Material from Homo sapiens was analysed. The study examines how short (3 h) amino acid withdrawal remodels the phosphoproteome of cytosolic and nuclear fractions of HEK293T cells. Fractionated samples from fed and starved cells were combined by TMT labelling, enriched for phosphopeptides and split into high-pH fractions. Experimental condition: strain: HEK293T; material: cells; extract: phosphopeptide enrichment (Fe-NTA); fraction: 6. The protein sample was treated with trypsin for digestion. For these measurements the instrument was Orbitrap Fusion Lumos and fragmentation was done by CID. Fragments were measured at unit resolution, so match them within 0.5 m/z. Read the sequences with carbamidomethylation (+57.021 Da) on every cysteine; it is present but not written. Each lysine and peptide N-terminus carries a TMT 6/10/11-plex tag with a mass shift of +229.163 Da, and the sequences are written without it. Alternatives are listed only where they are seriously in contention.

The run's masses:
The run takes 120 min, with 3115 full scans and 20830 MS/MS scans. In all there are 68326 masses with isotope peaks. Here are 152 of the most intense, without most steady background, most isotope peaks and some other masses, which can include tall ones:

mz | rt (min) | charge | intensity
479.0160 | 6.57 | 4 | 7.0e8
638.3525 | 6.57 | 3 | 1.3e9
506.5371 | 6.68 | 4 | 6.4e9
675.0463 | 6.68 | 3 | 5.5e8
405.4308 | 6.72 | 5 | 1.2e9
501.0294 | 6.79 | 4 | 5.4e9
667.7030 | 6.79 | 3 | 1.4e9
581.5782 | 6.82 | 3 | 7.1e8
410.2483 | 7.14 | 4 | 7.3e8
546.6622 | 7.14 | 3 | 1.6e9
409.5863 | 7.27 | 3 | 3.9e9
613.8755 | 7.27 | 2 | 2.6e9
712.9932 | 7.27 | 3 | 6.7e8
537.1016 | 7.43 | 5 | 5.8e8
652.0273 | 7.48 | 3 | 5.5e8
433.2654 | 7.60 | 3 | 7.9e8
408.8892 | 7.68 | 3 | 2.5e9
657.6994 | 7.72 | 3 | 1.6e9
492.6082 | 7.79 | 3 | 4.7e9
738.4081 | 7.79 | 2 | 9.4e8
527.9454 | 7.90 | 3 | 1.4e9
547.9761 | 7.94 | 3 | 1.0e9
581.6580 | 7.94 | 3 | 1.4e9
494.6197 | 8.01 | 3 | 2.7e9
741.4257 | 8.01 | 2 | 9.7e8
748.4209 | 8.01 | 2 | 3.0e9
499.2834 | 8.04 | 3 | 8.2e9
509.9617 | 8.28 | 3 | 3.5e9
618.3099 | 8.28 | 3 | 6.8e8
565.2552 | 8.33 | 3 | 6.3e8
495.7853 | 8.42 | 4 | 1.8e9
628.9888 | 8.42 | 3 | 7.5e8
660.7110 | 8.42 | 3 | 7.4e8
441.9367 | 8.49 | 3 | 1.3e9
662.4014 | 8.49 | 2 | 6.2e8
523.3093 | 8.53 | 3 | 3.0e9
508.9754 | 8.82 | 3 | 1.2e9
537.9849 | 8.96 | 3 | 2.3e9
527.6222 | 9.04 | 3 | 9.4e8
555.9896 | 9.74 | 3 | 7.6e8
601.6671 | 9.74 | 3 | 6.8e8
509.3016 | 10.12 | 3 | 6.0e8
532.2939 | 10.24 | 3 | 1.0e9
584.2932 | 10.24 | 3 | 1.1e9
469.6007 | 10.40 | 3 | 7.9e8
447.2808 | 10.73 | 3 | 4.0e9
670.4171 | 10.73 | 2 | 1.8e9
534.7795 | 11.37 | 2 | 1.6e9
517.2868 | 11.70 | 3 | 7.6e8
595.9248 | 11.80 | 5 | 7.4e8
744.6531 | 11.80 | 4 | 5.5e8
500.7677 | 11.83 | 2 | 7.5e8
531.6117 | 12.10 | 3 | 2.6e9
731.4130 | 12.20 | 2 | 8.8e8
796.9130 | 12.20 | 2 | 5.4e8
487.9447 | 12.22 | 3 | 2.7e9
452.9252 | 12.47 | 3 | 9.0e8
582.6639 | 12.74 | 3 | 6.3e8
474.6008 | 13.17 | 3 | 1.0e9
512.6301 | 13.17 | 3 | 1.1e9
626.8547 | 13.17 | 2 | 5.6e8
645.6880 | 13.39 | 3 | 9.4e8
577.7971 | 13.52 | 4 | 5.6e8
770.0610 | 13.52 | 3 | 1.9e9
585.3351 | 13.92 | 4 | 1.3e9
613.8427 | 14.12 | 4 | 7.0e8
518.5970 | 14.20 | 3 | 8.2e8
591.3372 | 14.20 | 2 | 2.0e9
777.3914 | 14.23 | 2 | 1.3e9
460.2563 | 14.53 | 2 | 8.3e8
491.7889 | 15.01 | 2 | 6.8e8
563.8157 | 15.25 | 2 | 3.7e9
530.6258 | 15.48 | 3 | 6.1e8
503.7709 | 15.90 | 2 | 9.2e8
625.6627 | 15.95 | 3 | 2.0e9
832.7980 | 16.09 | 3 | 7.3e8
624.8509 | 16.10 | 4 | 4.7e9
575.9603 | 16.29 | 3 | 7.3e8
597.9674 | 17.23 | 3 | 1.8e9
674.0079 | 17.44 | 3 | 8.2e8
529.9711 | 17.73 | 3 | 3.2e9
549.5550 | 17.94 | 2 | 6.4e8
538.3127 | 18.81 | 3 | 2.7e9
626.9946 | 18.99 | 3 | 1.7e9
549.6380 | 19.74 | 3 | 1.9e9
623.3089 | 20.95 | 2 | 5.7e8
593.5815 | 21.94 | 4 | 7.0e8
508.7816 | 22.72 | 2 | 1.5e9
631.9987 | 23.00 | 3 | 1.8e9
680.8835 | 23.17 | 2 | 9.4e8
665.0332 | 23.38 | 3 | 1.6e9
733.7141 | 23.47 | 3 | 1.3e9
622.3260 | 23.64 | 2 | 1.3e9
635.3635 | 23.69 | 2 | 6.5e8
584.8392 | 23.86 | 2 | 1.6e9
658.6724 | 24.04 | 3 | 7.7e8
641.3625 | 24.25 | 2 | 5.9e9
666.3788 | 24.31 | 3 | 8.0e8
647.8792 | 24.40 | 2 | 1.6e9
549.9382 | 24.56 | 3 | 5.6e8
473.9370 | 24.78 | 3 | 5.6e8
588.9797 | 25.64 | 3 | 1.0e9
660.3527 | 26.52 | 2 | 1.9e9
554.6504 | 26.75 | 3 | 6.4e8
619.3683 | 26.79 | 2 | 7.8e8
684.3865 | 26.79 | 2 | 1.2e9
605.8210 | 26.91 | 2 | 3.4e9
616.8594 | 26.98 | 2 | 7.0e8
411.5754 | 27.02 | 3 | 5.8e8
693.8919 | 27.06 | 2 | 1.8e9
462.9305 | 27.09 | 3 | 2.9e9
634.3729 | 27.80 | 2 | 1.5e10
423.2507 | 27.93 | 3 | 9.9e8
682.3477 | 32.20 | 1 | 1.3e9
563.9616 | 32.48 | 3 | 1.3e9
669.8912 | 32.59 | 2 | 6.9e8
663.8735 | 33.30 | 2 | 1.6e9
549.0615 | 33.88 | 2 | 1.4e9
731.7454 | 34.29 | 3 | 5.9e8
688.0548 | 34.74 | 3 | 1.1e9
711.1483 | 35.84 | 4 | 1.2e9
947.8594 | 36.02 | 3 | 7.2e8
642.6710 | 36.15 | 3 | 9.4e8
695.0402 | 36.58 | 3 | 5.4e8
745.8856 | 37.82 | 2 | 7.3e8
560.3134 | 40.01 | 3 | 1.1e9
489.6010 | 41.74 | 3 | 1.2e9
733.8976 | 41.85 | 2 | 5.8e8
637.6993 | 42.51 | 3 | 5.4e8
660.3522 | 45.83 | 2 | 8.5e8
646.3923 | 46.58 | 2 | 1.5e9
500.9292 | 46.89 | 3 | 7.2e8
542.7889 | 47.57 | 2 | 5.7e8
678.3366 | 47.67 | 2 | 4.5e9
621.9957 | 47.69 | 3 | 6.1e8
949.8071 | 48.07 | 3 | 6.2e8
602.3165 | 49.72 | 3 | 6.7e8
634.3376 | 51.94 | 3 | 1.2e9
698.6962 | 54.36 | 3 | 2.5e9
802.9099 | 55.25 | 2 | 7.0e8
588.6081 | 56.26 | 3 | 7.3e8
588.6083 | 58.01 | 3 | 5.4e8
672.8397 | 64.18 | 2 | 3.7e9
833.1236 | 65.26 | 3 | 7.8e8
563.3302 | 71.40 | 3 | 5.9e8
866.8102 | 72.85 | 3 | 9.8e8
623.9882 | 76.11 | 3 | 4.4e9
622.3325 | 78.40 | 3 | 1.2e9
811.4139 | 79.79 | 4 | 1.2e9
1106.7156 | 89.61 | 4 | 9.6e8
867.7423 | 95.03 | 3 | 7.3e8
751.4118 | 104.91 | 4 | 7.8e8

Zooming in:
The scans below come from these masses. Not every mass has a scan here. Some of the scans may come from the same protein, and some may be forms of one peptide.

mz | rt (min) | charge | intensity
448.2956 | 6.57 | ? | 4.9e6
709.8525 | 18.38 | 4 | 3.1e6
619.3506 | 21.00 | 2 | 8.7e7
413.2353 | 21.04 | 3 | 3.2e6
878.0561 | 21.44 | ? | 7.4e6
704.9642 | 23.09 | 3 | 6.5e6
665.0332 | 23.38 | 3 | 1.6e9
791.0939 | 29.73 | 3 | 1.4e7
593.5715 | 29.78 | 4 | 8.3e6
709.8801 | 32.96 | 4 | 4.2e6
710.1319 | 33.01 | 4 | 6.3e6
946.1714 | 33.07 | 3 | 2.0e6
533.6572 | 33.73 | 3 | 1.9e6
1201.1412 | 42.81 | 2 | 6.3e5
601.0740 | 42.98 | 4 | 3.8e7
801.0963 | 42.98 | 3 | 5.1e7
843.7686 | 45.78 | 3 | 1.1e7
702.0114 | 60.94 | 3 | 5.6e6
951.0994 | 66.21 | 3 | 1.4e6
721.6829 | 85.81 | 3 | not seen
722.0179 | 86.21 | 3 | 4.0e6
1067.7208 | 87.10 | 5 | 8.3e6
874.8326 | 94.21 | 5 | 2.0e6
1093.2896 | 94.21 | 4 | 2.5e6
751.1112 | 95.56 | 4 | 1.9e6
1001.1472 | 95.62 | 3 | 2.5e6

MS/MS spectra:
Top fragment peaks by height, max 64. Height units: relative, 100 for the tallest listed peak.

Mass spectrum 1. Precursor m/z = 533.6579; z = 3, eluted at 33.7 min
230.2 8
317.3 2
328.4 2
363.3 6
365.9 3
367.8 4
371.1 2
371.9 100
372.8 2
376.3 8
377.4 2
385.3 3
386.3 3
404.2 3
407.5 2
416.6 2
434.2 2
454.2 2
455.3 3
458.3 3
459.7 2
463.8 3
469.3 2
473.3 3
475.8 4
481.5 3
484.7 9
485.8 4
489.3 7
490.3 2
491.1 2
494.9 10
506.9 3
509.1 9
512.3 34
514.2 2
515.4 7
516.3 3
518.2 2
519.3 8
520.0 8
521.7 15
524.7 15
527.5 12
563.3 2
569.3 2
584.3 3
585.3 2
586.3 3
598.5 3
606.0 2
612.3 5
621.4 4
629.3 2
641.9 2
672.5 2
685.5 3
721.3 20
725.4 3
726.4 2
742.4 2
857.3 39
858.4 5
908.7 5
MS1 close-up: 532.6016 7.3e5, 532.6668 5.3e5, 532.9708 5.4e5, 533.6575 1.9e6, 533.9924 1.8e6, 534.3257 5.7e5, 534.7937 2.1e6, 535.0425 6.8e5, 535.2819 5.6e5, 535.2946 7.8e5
Match: SSPQLDPLRK
Conf.: 0.70
Peak identities:
b5^2 or y4^2	371.9
y1	376.3
y1+i	377.4
b2	404.2
b4	629.3
y9^2	641.9
b6 or y5	857.3

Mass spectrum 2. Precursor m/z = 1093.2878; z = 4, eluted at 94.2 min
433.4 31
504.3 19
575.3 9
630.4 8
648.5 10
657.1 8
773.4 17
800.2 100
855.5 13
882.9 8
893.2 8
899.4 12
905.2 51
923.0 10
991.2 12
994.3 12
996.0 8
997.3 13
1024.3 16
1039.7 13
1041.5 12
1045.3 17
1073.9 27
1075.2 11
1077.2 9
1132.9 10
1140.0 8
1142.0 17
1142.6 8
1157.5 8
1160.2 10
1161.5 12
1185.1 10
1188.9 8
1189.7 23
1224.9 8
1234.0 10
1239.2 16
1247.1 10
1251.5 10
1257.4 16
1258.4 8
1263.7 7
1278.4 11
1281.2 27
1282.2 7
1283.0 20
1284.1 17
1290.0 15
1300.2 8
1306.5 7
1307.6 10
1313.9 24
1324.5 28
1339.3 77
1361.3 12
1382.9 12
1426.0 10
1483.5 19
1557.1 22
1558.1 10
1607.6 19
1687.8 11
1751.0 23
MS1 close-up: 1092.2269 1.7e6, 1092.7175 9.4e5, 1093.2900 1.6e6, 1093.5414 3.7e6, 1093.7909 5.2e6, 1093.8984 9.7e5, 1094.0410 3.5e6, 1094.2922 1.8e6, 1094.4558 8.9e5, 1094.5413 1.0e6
Match: EGITGPPADSSKPIGPDDAIDALSSDFTCGS[+79.9663]PTAAGK
Conf.: 0.95
Peak identities:
y2	433.4
y3	504.3
y4	575.3
b4	630.4
y6	773.4
b12^2	800.2
y15-H3PO4^2	855.5
b14^2	905.2
y8 or y17^2	997.3
b17^2	1039.7
b19^2	1132.9
y9	1157.5
b21^2	1247.1
y11-H3PO4	1307.6
b25^2	1426.0
b26^2	1483.5
y13	1607.6

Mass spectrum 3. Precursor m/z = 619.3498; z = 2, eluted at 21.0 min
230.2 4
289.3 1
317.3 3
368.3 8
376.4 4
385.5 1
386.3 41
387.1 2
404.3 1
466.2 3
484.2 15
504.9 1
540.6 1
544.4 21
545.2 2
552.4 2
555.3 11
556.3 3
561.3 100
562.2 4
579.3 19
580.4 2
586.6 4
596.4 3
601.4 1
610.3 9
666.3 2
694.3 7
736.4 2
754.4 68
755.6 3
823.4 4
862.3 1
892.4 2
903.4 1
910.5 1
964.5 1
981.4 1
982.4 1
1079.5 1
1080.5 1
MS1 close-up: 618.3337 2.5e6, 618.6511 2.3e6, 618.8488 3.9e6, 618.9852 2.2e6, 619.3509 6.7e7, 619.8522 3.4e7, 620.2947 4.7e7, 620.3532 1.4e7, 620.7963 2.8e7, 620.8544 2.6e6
Match: SS[+79.9663]PLPAK
Conf.: 0.85
Peak identities:
b1	317.3
y1	376.4
b2-H3PO4	386.3
b2-H3PO4+i	387.1
b2-H2O	466.2
b2	484.2
y3	544.4
y3+i	545.2
b4-H3PO4	596.4
prec-H2O^2	610.3
b4	694.3
y5	754.4
y5+i	755.6
y6-H3PO4	823.4

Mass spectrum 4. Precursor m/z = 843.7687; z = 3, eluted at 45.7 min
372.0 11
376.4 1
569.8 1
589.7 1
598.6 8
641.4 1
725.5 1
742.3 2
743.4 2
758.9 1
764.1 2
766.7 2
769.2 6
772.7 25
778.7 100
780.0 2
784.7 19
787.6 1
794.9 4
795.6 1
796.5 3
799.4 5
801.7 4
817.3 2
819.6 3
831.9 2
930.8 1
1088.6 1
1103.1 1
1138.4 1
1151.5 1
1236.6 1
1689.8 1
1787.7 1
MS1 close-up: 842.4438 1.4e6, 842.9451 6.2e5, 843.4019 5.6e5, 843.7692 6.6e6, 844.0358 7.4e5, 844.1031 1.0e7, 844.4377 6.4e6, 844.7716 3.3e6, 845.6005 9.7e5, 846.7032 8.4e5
Match: TQLS[+79.9663]QGRSS[+79.9663]PQLDPLRK
Conf.: 0.40
Competing matches: TQLSQGRS[+79.9663]S[+79.9663]PQLDPLRK [0.30]; T[+79.9663]QLSQGRSS[+79.9663]PQLDPLRK [0.15]; TQLS[+79.9663]QGRS[+79.9663]SPQLDPLRK [0.05]
The fragments leave the site open.
Peak identities, taking the likeliest candidate:
y4^2	372.0
y8^2	598.6
b4-H3PO4	641.4
y4	742.3
b5-H3PO4	769.2
y12^2	831.9
b9-H3PO4	1236.6
b13-H3PO4	1689.8
b13	1787.7

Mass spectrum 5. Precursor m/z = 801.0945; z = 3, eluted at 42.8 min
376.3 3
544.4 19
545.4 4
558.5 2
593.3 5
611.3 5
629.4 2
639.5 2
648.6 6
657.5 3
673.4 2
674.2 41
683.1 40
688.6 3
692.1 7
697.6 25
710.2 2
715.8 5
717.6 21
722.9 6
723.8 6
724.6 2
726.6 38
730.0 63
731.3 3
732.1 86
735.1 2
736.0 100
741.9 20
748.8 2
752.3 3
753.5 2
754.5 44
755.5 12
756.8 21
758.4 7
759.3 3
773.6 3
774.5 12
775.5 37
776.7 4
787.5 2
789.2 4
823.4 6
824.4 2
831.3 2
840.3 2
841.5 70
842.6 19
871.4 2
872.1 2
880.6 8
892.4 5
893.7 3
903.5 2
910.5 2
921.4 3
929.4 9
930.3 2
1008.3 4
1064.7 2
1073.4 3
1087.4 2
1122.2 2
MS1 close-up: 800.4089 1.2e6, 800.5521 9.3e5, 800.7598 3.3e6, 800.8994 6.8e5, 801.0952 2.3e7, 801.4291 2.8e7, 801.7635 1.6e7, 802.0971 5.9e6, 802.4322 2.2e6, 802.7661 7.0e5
Relative to scan 3, this peptide measures about 1163.58 Da heavier. Shared peaks include scan 3's y1, y3 and y5.
Match: TLNAET[+79.9663]PKSS[+79.9663]PLPAK
Conf.: 0.95
Peak identities:
y1	376.3
y3	544.4
y3+i	545.4
b4-H2O	611.3
b4	629.4
b8-H3PO4^2	648.6
y4	657.5
y9-H3PO4^2 or y8^2	683.1
b9-H3PO4^2	692.1
b8^2	697.6
y9^2	732.1
y5	754.5
y5+i	755.5
b5	758.4
b5+i	759.3
y10-H3PO4^2	773.6
b10-H3PO4^2	775.5
b6-H3PO4	841.5
b6-H3PO4+i	842.6
b12-H3PO4^2	880.6
y7-H3PO4	910.5
b12^2 or b13-H3PO4^2	929.4

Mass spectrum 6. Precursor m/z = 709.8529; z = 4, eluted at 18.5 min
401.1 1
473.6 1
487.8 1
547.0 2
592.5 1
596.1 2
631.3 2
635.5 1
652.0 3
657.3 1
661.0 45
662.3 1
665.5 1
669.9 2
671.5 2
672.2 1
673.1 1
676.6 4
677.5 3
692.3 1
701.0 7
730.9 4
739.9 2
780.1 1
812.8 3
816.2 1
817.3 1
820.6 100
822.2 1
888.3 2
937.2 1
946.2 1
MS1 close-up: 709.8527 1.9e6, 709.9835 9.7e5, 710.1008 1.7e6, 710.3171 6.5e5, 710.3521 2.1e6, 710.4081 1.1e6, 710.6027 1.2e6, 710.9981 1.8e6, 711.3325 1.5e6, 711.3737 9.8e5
Match: NEGSSIEDAQTS[+79.9663]QHATLKPER
Conf.: 0.30
Competing matches: NEGSSIEDAQT[+79.9663]SQHATLKPER [0.30]; NEGSSIEDAQTSQHAT[+79.9663]LKPER [0.25]
The fragments leave the site open.
Peak identities, taking the likeliest candidate: nothing assigned

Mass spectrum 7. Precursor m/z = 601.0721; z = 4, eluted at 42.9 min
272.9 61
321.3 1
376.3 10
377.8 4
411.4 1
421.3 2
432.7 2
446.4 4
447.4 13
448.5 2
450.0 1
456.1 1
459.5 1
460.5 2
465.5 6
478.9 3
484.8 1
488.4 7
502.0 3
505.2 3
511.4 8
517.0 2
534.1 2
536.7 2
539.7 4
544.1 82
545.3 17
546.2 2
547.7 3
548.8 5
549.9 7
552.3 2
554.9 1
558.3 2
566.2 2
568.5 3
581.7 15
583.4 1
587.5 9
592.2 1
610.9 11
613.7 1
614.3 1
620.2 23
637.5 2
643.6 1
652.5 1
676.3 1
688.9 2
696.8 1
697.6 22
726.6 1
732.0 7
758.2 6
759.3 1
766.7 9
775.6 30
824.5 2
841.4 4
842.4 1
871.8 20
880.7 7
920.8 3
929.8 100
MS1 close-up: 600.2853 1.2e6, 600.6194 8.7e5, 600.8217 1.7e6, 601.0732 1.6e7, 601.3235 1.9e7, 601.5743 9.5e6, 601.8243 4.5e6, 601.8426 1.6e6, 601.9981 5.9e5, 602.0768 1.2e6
Same neutral mass as scan 5, at another charge and at about the same time. The peaks in common include that scan's b5, b8^2, y1 and y3.
Match: TLNAET[+79.9663]PKSS[+79.9663]PLPAK
Conf.: 0.75
Competing matches: TLNAET[+79.9663]PKS[+79.9663]SPLPAK [0.15]
The fragments leave the site open.
Peak identities, taking the likeliest candidate:
y3^2	272.9
y1	376.3
y5^2	377.8
y2	447.4
y2+i	448.5
y3	544.1
y3+i	545.3
b3	558.3
b8^2	697.6
b5	758.2
b5+i	759.3
b10-H3PO4^2	775.6
b6-H3PO4	841.4
b6-H3PO4+i	842.4
b12-H3PO4^2	880.7
b12^2	929.8

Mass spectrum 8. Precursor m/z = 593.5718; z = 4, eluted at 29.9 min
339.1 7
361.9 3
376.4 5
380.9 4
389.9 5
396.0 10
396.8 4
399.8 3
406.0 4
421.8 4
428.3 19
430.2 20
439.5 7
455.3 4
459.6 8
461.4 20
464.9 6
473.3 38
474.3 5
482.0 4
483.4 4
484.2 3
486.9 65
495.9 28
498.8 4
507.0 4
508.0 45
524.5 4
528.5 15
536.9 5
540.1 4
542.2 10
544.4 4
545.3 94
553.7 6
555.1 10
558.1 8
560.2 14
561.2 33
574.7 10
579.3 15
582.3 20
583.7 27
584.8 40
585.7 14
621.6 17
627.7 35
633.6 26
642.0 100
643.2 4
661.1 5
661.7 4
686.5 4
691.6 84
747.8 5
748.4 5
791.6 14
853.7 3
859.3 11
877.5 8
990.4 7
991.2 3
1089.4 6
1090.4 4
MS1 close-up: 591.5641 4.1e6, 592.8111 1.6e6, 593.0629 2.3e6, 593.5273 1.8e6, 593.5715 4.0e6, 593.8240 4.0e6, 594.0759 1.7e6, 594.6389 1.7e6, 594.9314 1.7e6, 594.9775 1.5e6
Match: SESQESLVTS[+79.9663]PSKPK
Conf.: 0.95
Peak identities:
y1	376.4
b5^2 or y7-H3PO4^3	396.0
b2-H2O or y7^3	428.3
y8^3	461.4
y2	473.3
y2+i	474.3
b7-H2O^2	486.9
b7^2	495.9
y5^2	508.0
b8^2	545.3
y7^2	642.0
y8^2	691.6
y10^2	791.6
b6-H2O	859.3
b6	877.5
b7	990.4
b8	1089.4
b8+i	1090.4

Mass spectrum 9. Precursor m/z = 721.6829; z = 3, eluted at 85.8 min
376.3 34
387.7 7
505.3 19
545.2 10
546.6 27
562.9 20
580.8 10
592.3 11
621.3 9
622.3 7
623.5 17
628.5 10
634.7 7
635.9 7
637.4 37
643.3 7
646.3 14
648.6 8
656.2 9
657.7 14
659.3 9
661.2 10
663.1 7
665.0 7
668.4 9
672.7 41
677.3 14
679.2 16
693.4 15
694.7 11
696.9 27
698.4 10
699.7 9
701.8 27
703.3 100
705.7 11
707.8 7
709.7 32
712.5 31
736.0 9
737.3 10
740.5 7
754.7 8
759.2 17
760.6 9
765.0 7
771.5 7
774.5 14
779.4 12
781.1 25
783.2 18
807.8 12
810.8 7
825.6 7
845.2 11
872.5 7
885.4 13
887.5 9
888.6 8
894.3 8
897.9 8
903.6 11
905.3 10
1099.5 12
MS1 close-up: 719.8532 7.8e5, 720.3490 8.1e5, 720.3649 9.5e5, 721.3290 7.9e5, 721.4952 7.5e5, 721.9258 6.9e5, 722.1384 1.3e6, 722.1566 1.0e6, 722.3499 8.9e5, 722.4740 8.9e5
Match: MISDDNWSLLS[+79.9663]SEK
Conf.: 0.85
Competing matches: MISDDNWSLLSS[+79.9663]EK [0.15]
The fragments leave the site open.
Peak identities, taking the likeliest candidate:
y1	376.3
y5-H3PO4^2	387.7
y2	505.3
b7^2	546.6
b8-H2O^2 or y8-H3PO4^2	580.8
y3	592.3
b9-H2O^2	637.4
b9^2	646.3
b10^2	703.3
b11-H3PO4^2	737.3
y4	759.2
y5-H3PO4	774.5
b12-H3PO4^2	781.1
y5	872.5
b13-H2O^2	885.4
y6-H3PO4 or b6-H2O	887.5
b6	905.3

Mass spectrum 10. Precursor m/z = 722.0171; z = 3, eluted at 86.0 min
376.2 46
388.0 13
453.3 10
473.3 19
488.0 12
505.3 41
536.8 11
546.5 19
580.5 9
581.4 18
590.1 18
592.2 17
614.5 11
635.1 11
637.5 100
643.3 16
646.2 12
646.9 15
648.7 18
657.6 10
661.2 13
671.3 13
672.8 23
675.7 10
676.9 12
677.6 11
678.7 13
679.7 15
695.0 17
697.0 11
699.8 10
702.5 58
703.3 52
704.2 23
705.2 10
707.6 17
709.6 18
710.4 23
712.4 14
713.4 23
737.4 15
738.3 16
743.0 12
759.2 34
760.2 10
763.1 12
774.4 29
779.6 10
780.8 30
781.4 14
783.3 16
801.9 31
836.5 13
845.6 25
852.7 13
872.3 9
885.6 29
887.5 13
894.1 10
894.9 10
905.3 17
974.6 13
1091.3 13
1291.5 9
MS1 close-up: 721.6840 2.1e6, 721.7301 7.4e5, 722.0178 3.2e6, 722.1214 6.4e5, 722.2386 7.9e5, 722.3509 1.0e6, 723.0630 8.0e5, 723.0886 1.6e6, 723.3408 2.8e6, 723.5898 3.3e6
Match: MISDDNWSLLS[+79.9663]SEK via the M+1 peak
Conf.: 0.85
Competing matches: MISDDNWSLLSS[+79.9663]EK via the M+1 peak [0.10]
The fragments leave the site open.
Peak identities, taking the likeliest candidate:
y1	376.2
y2	505.3
y7^2	536.8
y3	592.2
b9^2	646.2
y4-H3PO4	661.2
b10^2	702.5
b11-H3PO4^2	737.4
y4	759.2
y4+i	760.2
y5-H3PO4	774.4
b12-H3PO4^2	780.8
y11^2	801.9
y12^2 or b13-H3PO4^2	845.6
y5	872.3
y6-H3PO4	887.5
b6	905.3
b7	1091.3
b9	1291.5

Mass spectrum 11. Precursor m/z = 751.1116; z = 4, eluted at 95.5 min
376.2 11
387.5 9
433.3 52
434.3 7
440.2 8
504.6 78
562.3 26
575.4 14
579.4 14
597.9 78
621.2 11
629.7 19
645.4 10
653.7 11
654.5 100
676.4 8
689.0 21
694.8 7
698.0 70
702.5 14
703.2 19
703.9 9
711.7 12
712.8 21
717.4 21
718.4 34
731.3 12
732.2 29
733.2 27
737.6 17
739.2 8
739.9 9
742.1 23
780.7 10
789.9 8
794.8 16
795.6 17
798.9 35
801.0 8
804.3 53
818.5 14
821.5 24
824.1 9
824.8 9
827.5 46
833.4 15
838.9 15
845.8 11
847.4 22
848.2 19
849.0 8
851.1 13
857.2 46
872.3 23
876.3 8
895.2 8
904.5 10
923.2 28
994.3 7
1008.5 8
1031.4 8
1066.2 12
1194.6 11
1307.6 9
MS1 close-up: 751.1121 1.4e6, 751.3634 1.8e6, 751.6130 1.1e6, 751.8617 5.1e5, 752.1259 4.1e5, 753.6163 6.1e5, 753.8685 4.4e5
Relative to scan 2, this peptide measures about 1368.70 Da lighter. Recurring here: that scan's y2, y3 and y4. Moved by the same mass, divided by the ion's charge: that scan's b26^2 to 798.9 (b14^2 here).
Match: PIGPDDAIDALSSDFTCGS[+79.9663]PTAAGK
Conf.: 0.95
Peak identities:
y1	376.2
y6^2	387.5
y2	433.3
y2+i	434.3
b2	440.2
y3	504.6
y4	575.4
y9^2	579.4
b10^2	597.9
y10^2	629.7
y11-H3PO4^2 or b11^2	654.5
y5	676.4
b12-H2O^2	689.0
b12^2	698.0
b14-H2O^2	789.9
b14^2	798.9
y13^2	804.3
y14^2	848.2
b15^2	872.3
y15^2	904.5
b16^2	923.2
b8	1008.5
b18^2	1031.4
b19-H3PO4^2	1066.2
b10	1194.6
b11 or y11-H3PO4	1307.6

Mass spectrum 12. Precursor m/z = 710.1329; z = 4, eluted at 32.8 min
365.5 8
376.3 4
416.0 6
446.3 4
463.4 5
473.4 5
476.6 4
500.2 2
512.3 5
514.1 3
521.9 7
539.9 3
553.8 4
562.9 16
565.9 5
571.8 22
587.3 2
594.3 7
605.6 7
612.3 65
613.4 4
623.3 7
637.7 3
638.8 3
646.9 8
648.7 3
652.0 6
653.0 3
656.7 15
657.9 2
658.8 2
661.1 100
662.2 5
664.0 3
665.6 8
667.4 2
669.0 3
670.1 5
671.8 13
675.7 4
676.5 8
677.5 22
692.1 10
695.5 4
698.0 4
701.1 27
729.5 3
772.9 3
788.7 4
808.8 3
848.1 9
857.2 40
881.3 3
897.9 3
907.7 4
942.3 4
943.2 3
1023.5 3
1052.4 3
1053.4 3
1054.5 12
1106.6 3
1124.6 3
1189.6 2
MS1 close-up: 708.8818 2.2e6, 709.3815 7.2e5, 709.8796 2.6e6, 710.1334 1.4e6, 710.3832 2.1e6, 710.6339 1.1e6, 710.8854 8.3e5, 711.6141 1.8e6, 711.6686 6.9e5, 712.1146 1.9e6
Match: NSSS[+79.9663]PVAATPASVNTTPDKPK via the M+1 peak
Conf.: 0.60
Competing matches: NS[+79.9663]SSPVAATPASVNTTPDKPK via the M+1 peak [0.20]; NSS[+79.9663]SPVAATPASVNTTPDKPK via the M+1 peak [0.15]
The fragments leave the site open.
Peak identities, taking the likeliest candidate:
y1	376.3
y12^3	571.8
b4-H3PO4	587.3
y12^2	857.2
b6	881.3
y13^2	907.7
b8	1023.5
b9	1124.6

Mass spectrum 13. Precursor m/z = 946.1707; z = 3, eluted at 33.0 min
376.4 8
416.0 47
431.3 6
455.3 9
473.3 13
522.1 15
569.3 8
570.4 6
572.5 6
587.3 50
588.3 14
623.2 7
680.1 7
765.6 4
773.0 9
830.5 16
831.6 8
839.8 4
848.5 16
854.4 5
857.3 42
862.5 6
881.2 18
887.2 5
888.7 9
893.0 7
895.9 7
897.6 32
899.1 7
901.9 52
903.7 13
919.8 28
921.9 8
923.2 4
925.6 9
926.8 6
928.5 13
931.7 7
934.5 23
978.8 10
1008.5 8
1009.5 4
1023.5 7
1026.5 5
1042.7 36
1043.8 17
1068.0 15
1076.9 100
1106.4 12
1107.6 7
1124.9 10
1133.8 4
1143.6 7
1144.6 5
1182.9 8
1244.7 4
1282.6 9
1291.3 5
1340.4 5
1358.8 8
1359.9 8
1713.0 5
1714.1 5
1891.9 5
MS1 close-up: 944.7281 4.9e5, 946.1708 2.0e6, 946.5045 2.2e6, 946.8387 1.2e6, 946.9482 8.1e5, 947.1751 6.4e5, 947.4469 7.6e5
Match: NSSS[+79.9663]PVAATPASVNTTPDKPK
Conf.: 0.70
Competing matches: NSS[+79.9663]SPVAATPASVNTTPDKPK [0.20]; NS[+79.9663]SSPVAATPASVNTTPDKPK [0.05]
The fragments leave the site open.
Peak identities, taking the likeliest candidate:
y1	376.4
y3^2	416.0
b2	431.3
y2-H2O	455.3
y2	473.3
y5^2	522.1
y6^2	572.5
b4-H3PO4	587.3
b4-H3PO4+i	588.3
y10^2	773.0
y3	830.5
y3+i	831.6
b7-H3PO4	854.4
y12^2	857.3
b6	881.2
b17-H3PO4^2 or b16^2	897.6
b8-H3PO4	925.6
b8-H3PO4+i	926.8
y4-NH3	928.5
y15^2	978.8
b8	1023.5
b9-H3PO4	1026.5
y5	1042.7
y5+i	1043.8
y17-H2O^2 or y17-NH3^2	1068.0
y17^2	1076.9
b9-H2O	1106.4
b19-H3PO4^2	1133.8
y6	1143.6
y6+i	1144.6
y7	1244.7
y8	1358.8
y8+i	1359.9
y12	1713.0
y12+i	1714.1
b17	1891.9

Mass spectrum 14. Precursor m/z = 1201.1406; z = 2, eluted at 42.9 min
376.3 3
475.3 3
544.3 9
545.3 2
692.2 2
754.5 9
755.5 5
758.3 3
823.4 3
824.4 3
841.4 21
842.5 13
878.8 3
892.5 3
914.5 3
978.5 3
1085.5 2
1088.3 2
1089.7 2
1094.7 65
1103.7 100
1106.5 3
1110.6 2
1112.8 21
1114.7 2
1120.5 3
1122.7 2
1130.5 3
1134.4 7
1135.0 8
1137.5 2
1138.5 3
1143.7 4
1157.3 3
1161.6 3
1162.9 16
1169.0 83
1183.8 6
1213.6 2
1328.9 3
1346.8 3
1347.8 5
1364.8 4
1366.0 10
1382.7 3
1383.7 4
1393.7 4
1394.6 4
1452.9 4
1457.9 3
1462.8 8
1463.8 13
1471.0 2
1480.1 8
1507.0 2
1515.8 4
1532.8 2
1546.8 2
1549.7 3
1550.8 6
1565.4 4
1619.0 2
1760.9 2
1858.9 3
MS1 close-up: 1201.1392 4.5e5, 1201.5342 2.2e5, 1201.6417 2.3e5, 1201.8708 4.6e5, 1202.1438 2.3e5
The same neutral mass as scan 5, at another charge and at about the same time. Shared peaks include that scan's b5, y1, y3 and y5.
Match: TLNAET[+79.9663]PKSS[+79.9663]PLPAK
Conf.: 0.90
Peak identities:
y1	376.3
y3	544.3
y3+i	545.3
y5	754.5
y5+i	755.5
b5	758.3
y6-H3PO4	823.4
b6-H3PO4	841.4
b6-H3PO4+i	842.5
y8-H2O	1347.8
y9-H3PO4	1364.8
y8	1366.0
b9-H3PO4	1382.7
b8	1393.7
b8+i	1394.6
y9	1462.8
b9-NH3	1463.8
b10-H3PO4	1549.7

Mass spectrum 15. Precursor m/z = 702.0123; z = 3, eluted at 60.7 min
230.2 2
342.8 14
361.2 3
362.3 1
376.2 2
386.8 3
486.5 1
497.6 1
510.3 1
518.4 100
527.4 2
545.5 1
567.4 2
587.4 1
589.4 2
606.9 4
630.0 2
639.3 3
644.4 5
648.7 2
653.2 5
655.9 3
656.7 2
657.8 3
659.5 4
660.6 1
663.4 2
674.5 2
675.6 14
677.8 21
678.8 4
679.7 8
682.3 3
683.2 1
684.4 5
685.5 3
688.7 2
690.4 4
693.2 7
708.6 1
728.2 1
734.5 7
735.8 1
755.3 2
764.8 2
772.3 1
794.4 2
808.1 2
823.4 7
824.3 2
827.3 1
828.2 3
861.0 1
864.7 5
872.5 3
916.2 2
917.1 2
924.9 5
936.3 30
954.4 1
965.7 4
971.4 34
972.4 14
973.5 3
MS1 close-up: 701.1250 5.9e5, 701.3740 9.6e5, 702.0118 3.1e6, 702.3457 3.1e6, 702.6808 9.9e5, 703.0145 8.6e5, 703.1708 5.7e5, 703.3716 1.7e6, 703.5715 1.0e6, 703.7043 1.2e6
Match: MPSARPPS[+79.9663]PPLSSWER
Conf.: 0.45
Peak identities:
b1	361.2
b5^2	386.8
b8-H3PO4^2	518.4
y15-H3PO4^2	823.4
y15^2	872.5
b15^2	965.7
y8	971.4
y8+i	972.4

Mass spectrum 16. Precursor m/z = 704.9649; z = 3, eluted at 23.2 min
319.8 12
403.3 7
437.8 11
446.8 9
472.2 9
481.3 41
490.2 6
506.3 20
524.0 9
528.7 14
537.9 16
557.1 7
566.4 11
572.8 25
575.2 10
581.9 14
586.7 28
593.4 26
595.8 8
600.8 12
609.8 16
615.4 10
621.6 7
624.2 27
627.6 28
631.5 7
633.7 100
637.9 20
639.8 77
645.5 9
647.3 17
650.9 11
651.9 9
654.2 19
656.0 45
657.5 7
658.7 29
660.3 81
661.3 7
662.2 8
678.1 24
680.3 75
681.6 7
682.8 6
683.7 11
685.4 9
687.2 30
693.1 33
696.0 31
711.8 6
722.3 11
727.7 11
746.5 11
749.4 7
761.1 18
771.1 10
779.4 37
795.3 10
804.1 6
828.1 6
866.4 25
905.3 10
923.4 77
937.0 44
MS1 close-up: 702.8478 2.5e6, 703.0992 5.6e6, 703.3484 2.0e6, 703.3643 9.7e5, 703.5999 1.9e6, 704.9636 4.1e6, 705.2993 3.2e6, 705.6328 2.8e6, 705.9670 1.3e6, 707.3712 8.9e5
Match: THS[+79.9663]TS[+79.9663]SSLGSGESPFSR
Conf.: 0.30
Competing matches: THS[+79.9663]TSS[+79.9663]SLGSGESPFSR [0.20]; T[+79.9663]HSTS[+79.9663]SSLGSGESPFSR [0.10]; THST[+79.9663]S[+79.9663]SSLGSGESPFSR [0.10]
The fragments leave the site open.
Peak identities, taking the likeliest candidate:
b4-H3PO4^2	319.8
b5-H3PO4^2	403.3
b6-H3PO4^2	446.8
b7-H3PO4^2	490.2
y4	506.3
b9-H3PO4^2 or y5-H2O	575.2
b8-H2O^2	586.7
y5	593.4
b8^2	595.8
b9-H2O^2	615.4
b9^2	624.2
b11-H3PO4^2	647.3
b10-H2O^2	658.7
b12-H3PO4^2	711.8
y6	722.3
b12^2	761.1
y7	779.4
b14-H3PO4^2	804.1
y8	866.4
y9	923.4

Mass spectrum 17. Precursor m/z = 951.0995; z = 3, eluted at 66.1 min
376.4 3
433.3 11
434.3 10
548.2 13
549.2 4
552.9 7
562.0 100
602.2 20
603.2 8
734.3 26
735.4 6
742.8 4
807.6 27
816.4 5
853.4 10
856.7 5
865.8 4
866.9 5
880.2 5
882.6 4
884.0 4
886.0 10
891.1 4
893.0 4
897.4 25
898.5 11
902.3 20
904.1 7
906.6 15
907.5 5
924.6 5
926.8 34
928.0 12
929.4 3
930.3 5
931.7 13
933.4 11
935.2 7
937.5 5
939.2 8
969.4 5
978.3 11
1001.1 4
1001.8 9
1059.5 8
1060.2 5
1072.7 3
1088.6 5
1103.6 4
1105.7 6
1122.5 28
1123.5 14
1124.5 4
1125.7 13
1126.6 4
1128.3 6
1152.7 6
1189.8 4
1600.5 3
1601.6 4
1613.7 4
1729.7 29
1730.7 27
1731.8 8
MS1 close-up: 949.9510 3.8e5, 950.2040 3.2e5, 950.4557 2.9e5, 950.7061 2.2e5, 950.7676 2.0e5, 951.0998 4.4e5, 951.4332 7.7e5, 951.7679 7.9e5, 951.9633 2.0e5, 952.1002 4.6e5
Match: GFPAPSQSSTS[+79.9663]DEEPGAYWN[+0.9840]GK
Conf.: 0.85
Peak identities:
y1	376.4
y2	433.3
y3	548.2
y3+i	549.2
y8^2	562.0
b4	602.2
b4+i	603.2
y4	734.3
y4+i	735.4
b14-H3PO4^2	816.4
y13^2	882.6
y5	897.4
y5+i	898.5
b16-H2O^2	933.4
b17^2	978.3
b18^2	1059.5
b9	1088.6
b19-H3PO4^2	1103.6
y8	1122.5
y8+i	1123.5
y18^2	1125.7
b13	1600.5
b14	1729.7
b14+i	1730.7

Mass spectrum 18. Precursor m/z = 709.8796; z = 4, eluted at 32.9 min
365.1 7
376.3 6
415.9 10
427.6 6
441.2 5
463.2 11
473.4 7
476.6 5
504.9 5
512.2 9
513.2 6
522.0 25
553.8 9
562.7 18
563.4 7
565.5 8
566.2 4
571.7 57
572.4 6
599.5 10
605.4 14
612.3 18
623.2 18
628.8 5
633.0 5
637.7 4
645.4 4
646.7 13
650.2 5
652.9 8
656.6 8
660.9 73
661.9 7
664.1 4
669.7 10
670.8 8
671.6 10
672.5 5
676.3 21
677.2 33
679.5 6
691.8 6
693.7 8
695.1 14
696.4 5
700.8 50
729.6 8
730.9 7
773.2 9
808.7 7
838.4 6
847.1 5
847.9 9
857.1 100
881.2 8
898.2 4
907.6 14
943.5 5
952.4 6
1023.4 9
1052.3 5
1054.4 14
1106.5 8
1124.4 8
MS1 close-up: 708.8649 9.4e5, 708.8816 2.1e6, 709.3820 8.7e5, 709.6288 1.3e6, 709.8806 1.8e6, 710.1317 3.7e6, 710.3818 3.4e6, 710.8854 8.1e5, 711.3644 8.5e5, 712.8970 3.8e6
Match: NSSS[+79.9663]PVAATPASVNTTPDKPK
Conf.: 0.75
Competing matches: NSS[+79.9663]SPVAATPASVNTTPDKPK [0.15]; NS[+79.9663]SSPVAATPASVNTTPDKPK [0.10]
The fragments leave the site open.
Peak identities, taking the likeliest candidate:
y1	376.3
y3^2	415.9
y5^2	522.0
b10-H3PO4^2 or b9^2	562.7
y12^3	571.7
y13^3	605.4
y7^2 or y14-H2O^3	623.2
b11^2	646.7
y9^2	729.6
y10^2	773.2
y11^2	808.7
y12^2	857.1
y13^2	907.6
b7	952.4
b8	1023.4
b9-H2O	1106.5
b9	1124.4

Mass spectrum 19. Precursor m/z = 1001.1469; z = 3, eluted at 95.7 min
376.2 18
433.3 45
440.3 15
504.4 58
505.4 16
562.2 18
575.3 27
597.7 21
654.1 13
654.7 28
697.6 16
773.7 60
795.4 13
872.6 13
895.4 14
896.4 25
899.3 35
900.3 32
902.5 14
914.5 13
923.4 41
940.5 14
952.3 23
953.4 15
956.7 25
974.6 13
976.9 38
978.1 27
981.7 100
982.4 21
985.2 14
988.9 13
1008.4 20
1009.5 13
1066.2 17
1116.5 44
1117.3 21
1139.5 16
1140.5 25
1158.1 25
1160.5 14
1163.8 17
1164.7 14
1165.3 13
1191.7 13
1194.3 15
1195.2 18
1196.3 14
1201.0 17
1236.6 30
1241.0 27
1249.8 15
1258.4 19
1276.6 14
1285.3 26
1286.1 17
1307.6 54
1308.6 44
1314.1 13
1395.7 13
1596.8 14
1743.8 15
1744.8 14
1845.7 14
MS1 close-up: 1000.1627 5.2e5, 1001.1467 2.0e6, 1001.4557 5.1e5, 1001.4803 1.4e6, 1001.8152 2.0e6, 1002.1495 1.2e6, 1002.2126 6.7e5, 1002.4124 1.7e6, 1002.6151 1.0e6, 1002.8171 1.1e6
The same neutral mass as scan 11, in a different charge state and at about the same time. Recurring here: that scan's b2, b8, b15^2, b16^2, y1, y2, y3 and y4.
Match: PIGPDDAIDALSSDFTCGS[+79.9663]PTAAGK
Conf.: 0.98
Peak identities:
y1	376.2
y2	433.3
b2	440.3
y3	504.4
y3+i	505.4
y4	575.3
y6	773.7
y13-H2O^2	795.4
b15^2	872.6
b7	895.4
b16^2	923.4
y7	940.5
b8	1008.4
b8+i	1009.5
b19-H3PO4^2	1066.2
y9-H2O	1139.5
y9-NH3	1140.5
y10-H3PO4	1160.5
b20^2	1163.8
b21-H3PO4^2	1165.3
b22-H3PO4^2	1201.0
b23-H3PO4^2	1236.6
b22^2	1249.8
y10	1258.4
b23^2	1285.3
b11 or y11-H3PO4	1307.6
b14	1596.8
b15	1743.8
b15+i	1744.8

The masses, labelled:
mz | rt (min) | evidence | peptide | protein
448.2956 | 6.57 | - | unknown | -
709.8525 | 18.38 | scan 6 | NEGSSIEDAQTS[+79.9663]QHATLKPER (site uncertain) | CASP8AP2
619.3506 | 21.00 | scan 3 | SS[+79.9663]PLPAK | MEPCE
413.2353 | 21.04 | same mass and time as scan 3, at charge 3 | SS[+79.9663]PLPAK | MEPCE
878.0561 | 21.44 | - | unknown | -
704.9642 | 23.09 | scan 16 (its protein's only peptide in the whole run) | THS[+79.9663]TS[+79.9663]SSLGSGESPFSR (only a guess) | NDRG3, if the peptide is right (rests on one peptide)
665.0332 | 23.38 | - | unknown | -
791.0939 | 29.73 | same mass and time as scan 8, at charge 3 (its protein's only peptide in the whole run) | SESQESLVTS[+79.9663]PSKPK | ASXL2 (rests on one peptide)
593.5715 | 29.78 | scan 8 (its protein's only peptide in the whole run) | SESQESLVTS[+79.9663]PSKPK | ASXL2 (rests on one peptide)
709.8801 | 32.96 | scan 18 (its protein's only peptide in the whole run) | NSSS[+79.9663]PVAATPASVNTTPDKPK (site uncertain) | HES1 (rests on one peptide)
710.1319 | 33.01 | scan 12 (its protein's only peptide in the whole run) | NSSS[+79.9663]PVAATPASVNTTPDKPK via the M+1 peak (site uncertain) | HES1 (rests on one peptide)
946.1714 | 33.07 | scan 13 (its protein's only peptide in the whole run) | NSSS[+79.9663]PVAATPASVNTTPDKPK (site uncertain) | HES1 (rests on one peptide)
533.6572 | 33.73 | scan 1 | SSPQLDPLRK (uncertain) | LSM14A, if the peptide is right
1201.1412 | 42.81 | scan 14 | TLNAET[+79.9663]PKSS[+79.9663]PLPAK | MEPCE
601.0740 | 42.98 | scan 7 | TLNAET[+79.9663]PKSS[+79.9663]PLPAK (site uncertain) | MEPCE
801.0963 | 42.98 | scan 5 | TLNAET[+79.9663]PKSS[+79.9663]PLPAK | MEPCE
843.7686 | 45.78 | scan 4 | TQLS[+79.9663]QGRSS[+79.9663]PQLDPLRK (site uncertain) | LSM14A
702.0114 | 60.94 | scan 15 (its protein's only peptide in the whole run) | MPSARPPS[+79.9663]PPLSSWER (only a guess) | KIF1C, if the peptide is right (rests on one peptide)
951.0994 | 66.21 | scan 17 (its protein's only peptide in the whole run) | GFPAPSQSSTS[+79.9663]DEEPGAYWN[+0.9840]GK | CGN (rests on one peptide)
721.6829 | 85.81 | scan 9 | MISDDNWSLLS[+79.9663]SEK (site uncertain) | CASP8AP2
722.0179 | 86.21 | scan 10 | MISDDNWSLLS[+79.9663]SEK via the M+1 peak (site uncertain) | CASP8AP2
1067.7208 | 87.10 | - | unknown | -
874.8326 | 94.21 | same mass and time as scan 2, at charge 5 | EGITGPPADSSKPIGPDDAIDALSSDFTCGS[+79.9663]PTAAGK | CAST
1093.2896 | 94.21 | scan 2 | EGITGPPADSSKPIGPDDAIDALSSDFTCGS[+79.9663]PTAAGK | CAST
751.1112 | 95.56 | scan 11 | PIGPDDAIDALSSDFTCGS[+79.9663]PTAAGK | CAST
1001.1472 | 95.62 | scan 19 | PIGPDDAIDALSSDFTCGS[+79.9663]PTAAGK | CAST

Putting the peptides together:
- Scans 2, 11 and 19: 2 peptides of Calpastatin (CAST, P20810). These scans cover residues 213-249 of its 708 residues.
- Scans 3, 5, 7 and 14: 2 peptides of 7SK snRNA methylphosphate capping enzyme (MEPCE, Q7L2J0). These scans cover residues 208-222 of its 689 residues.
- Scans 6, 9 and 10: 2 peptides of CASP8-associated protein 2 (CASP8AP2, Q9UKL3). These scans cover residues 1267-1287 and 1373-1386 of its 1982 residues.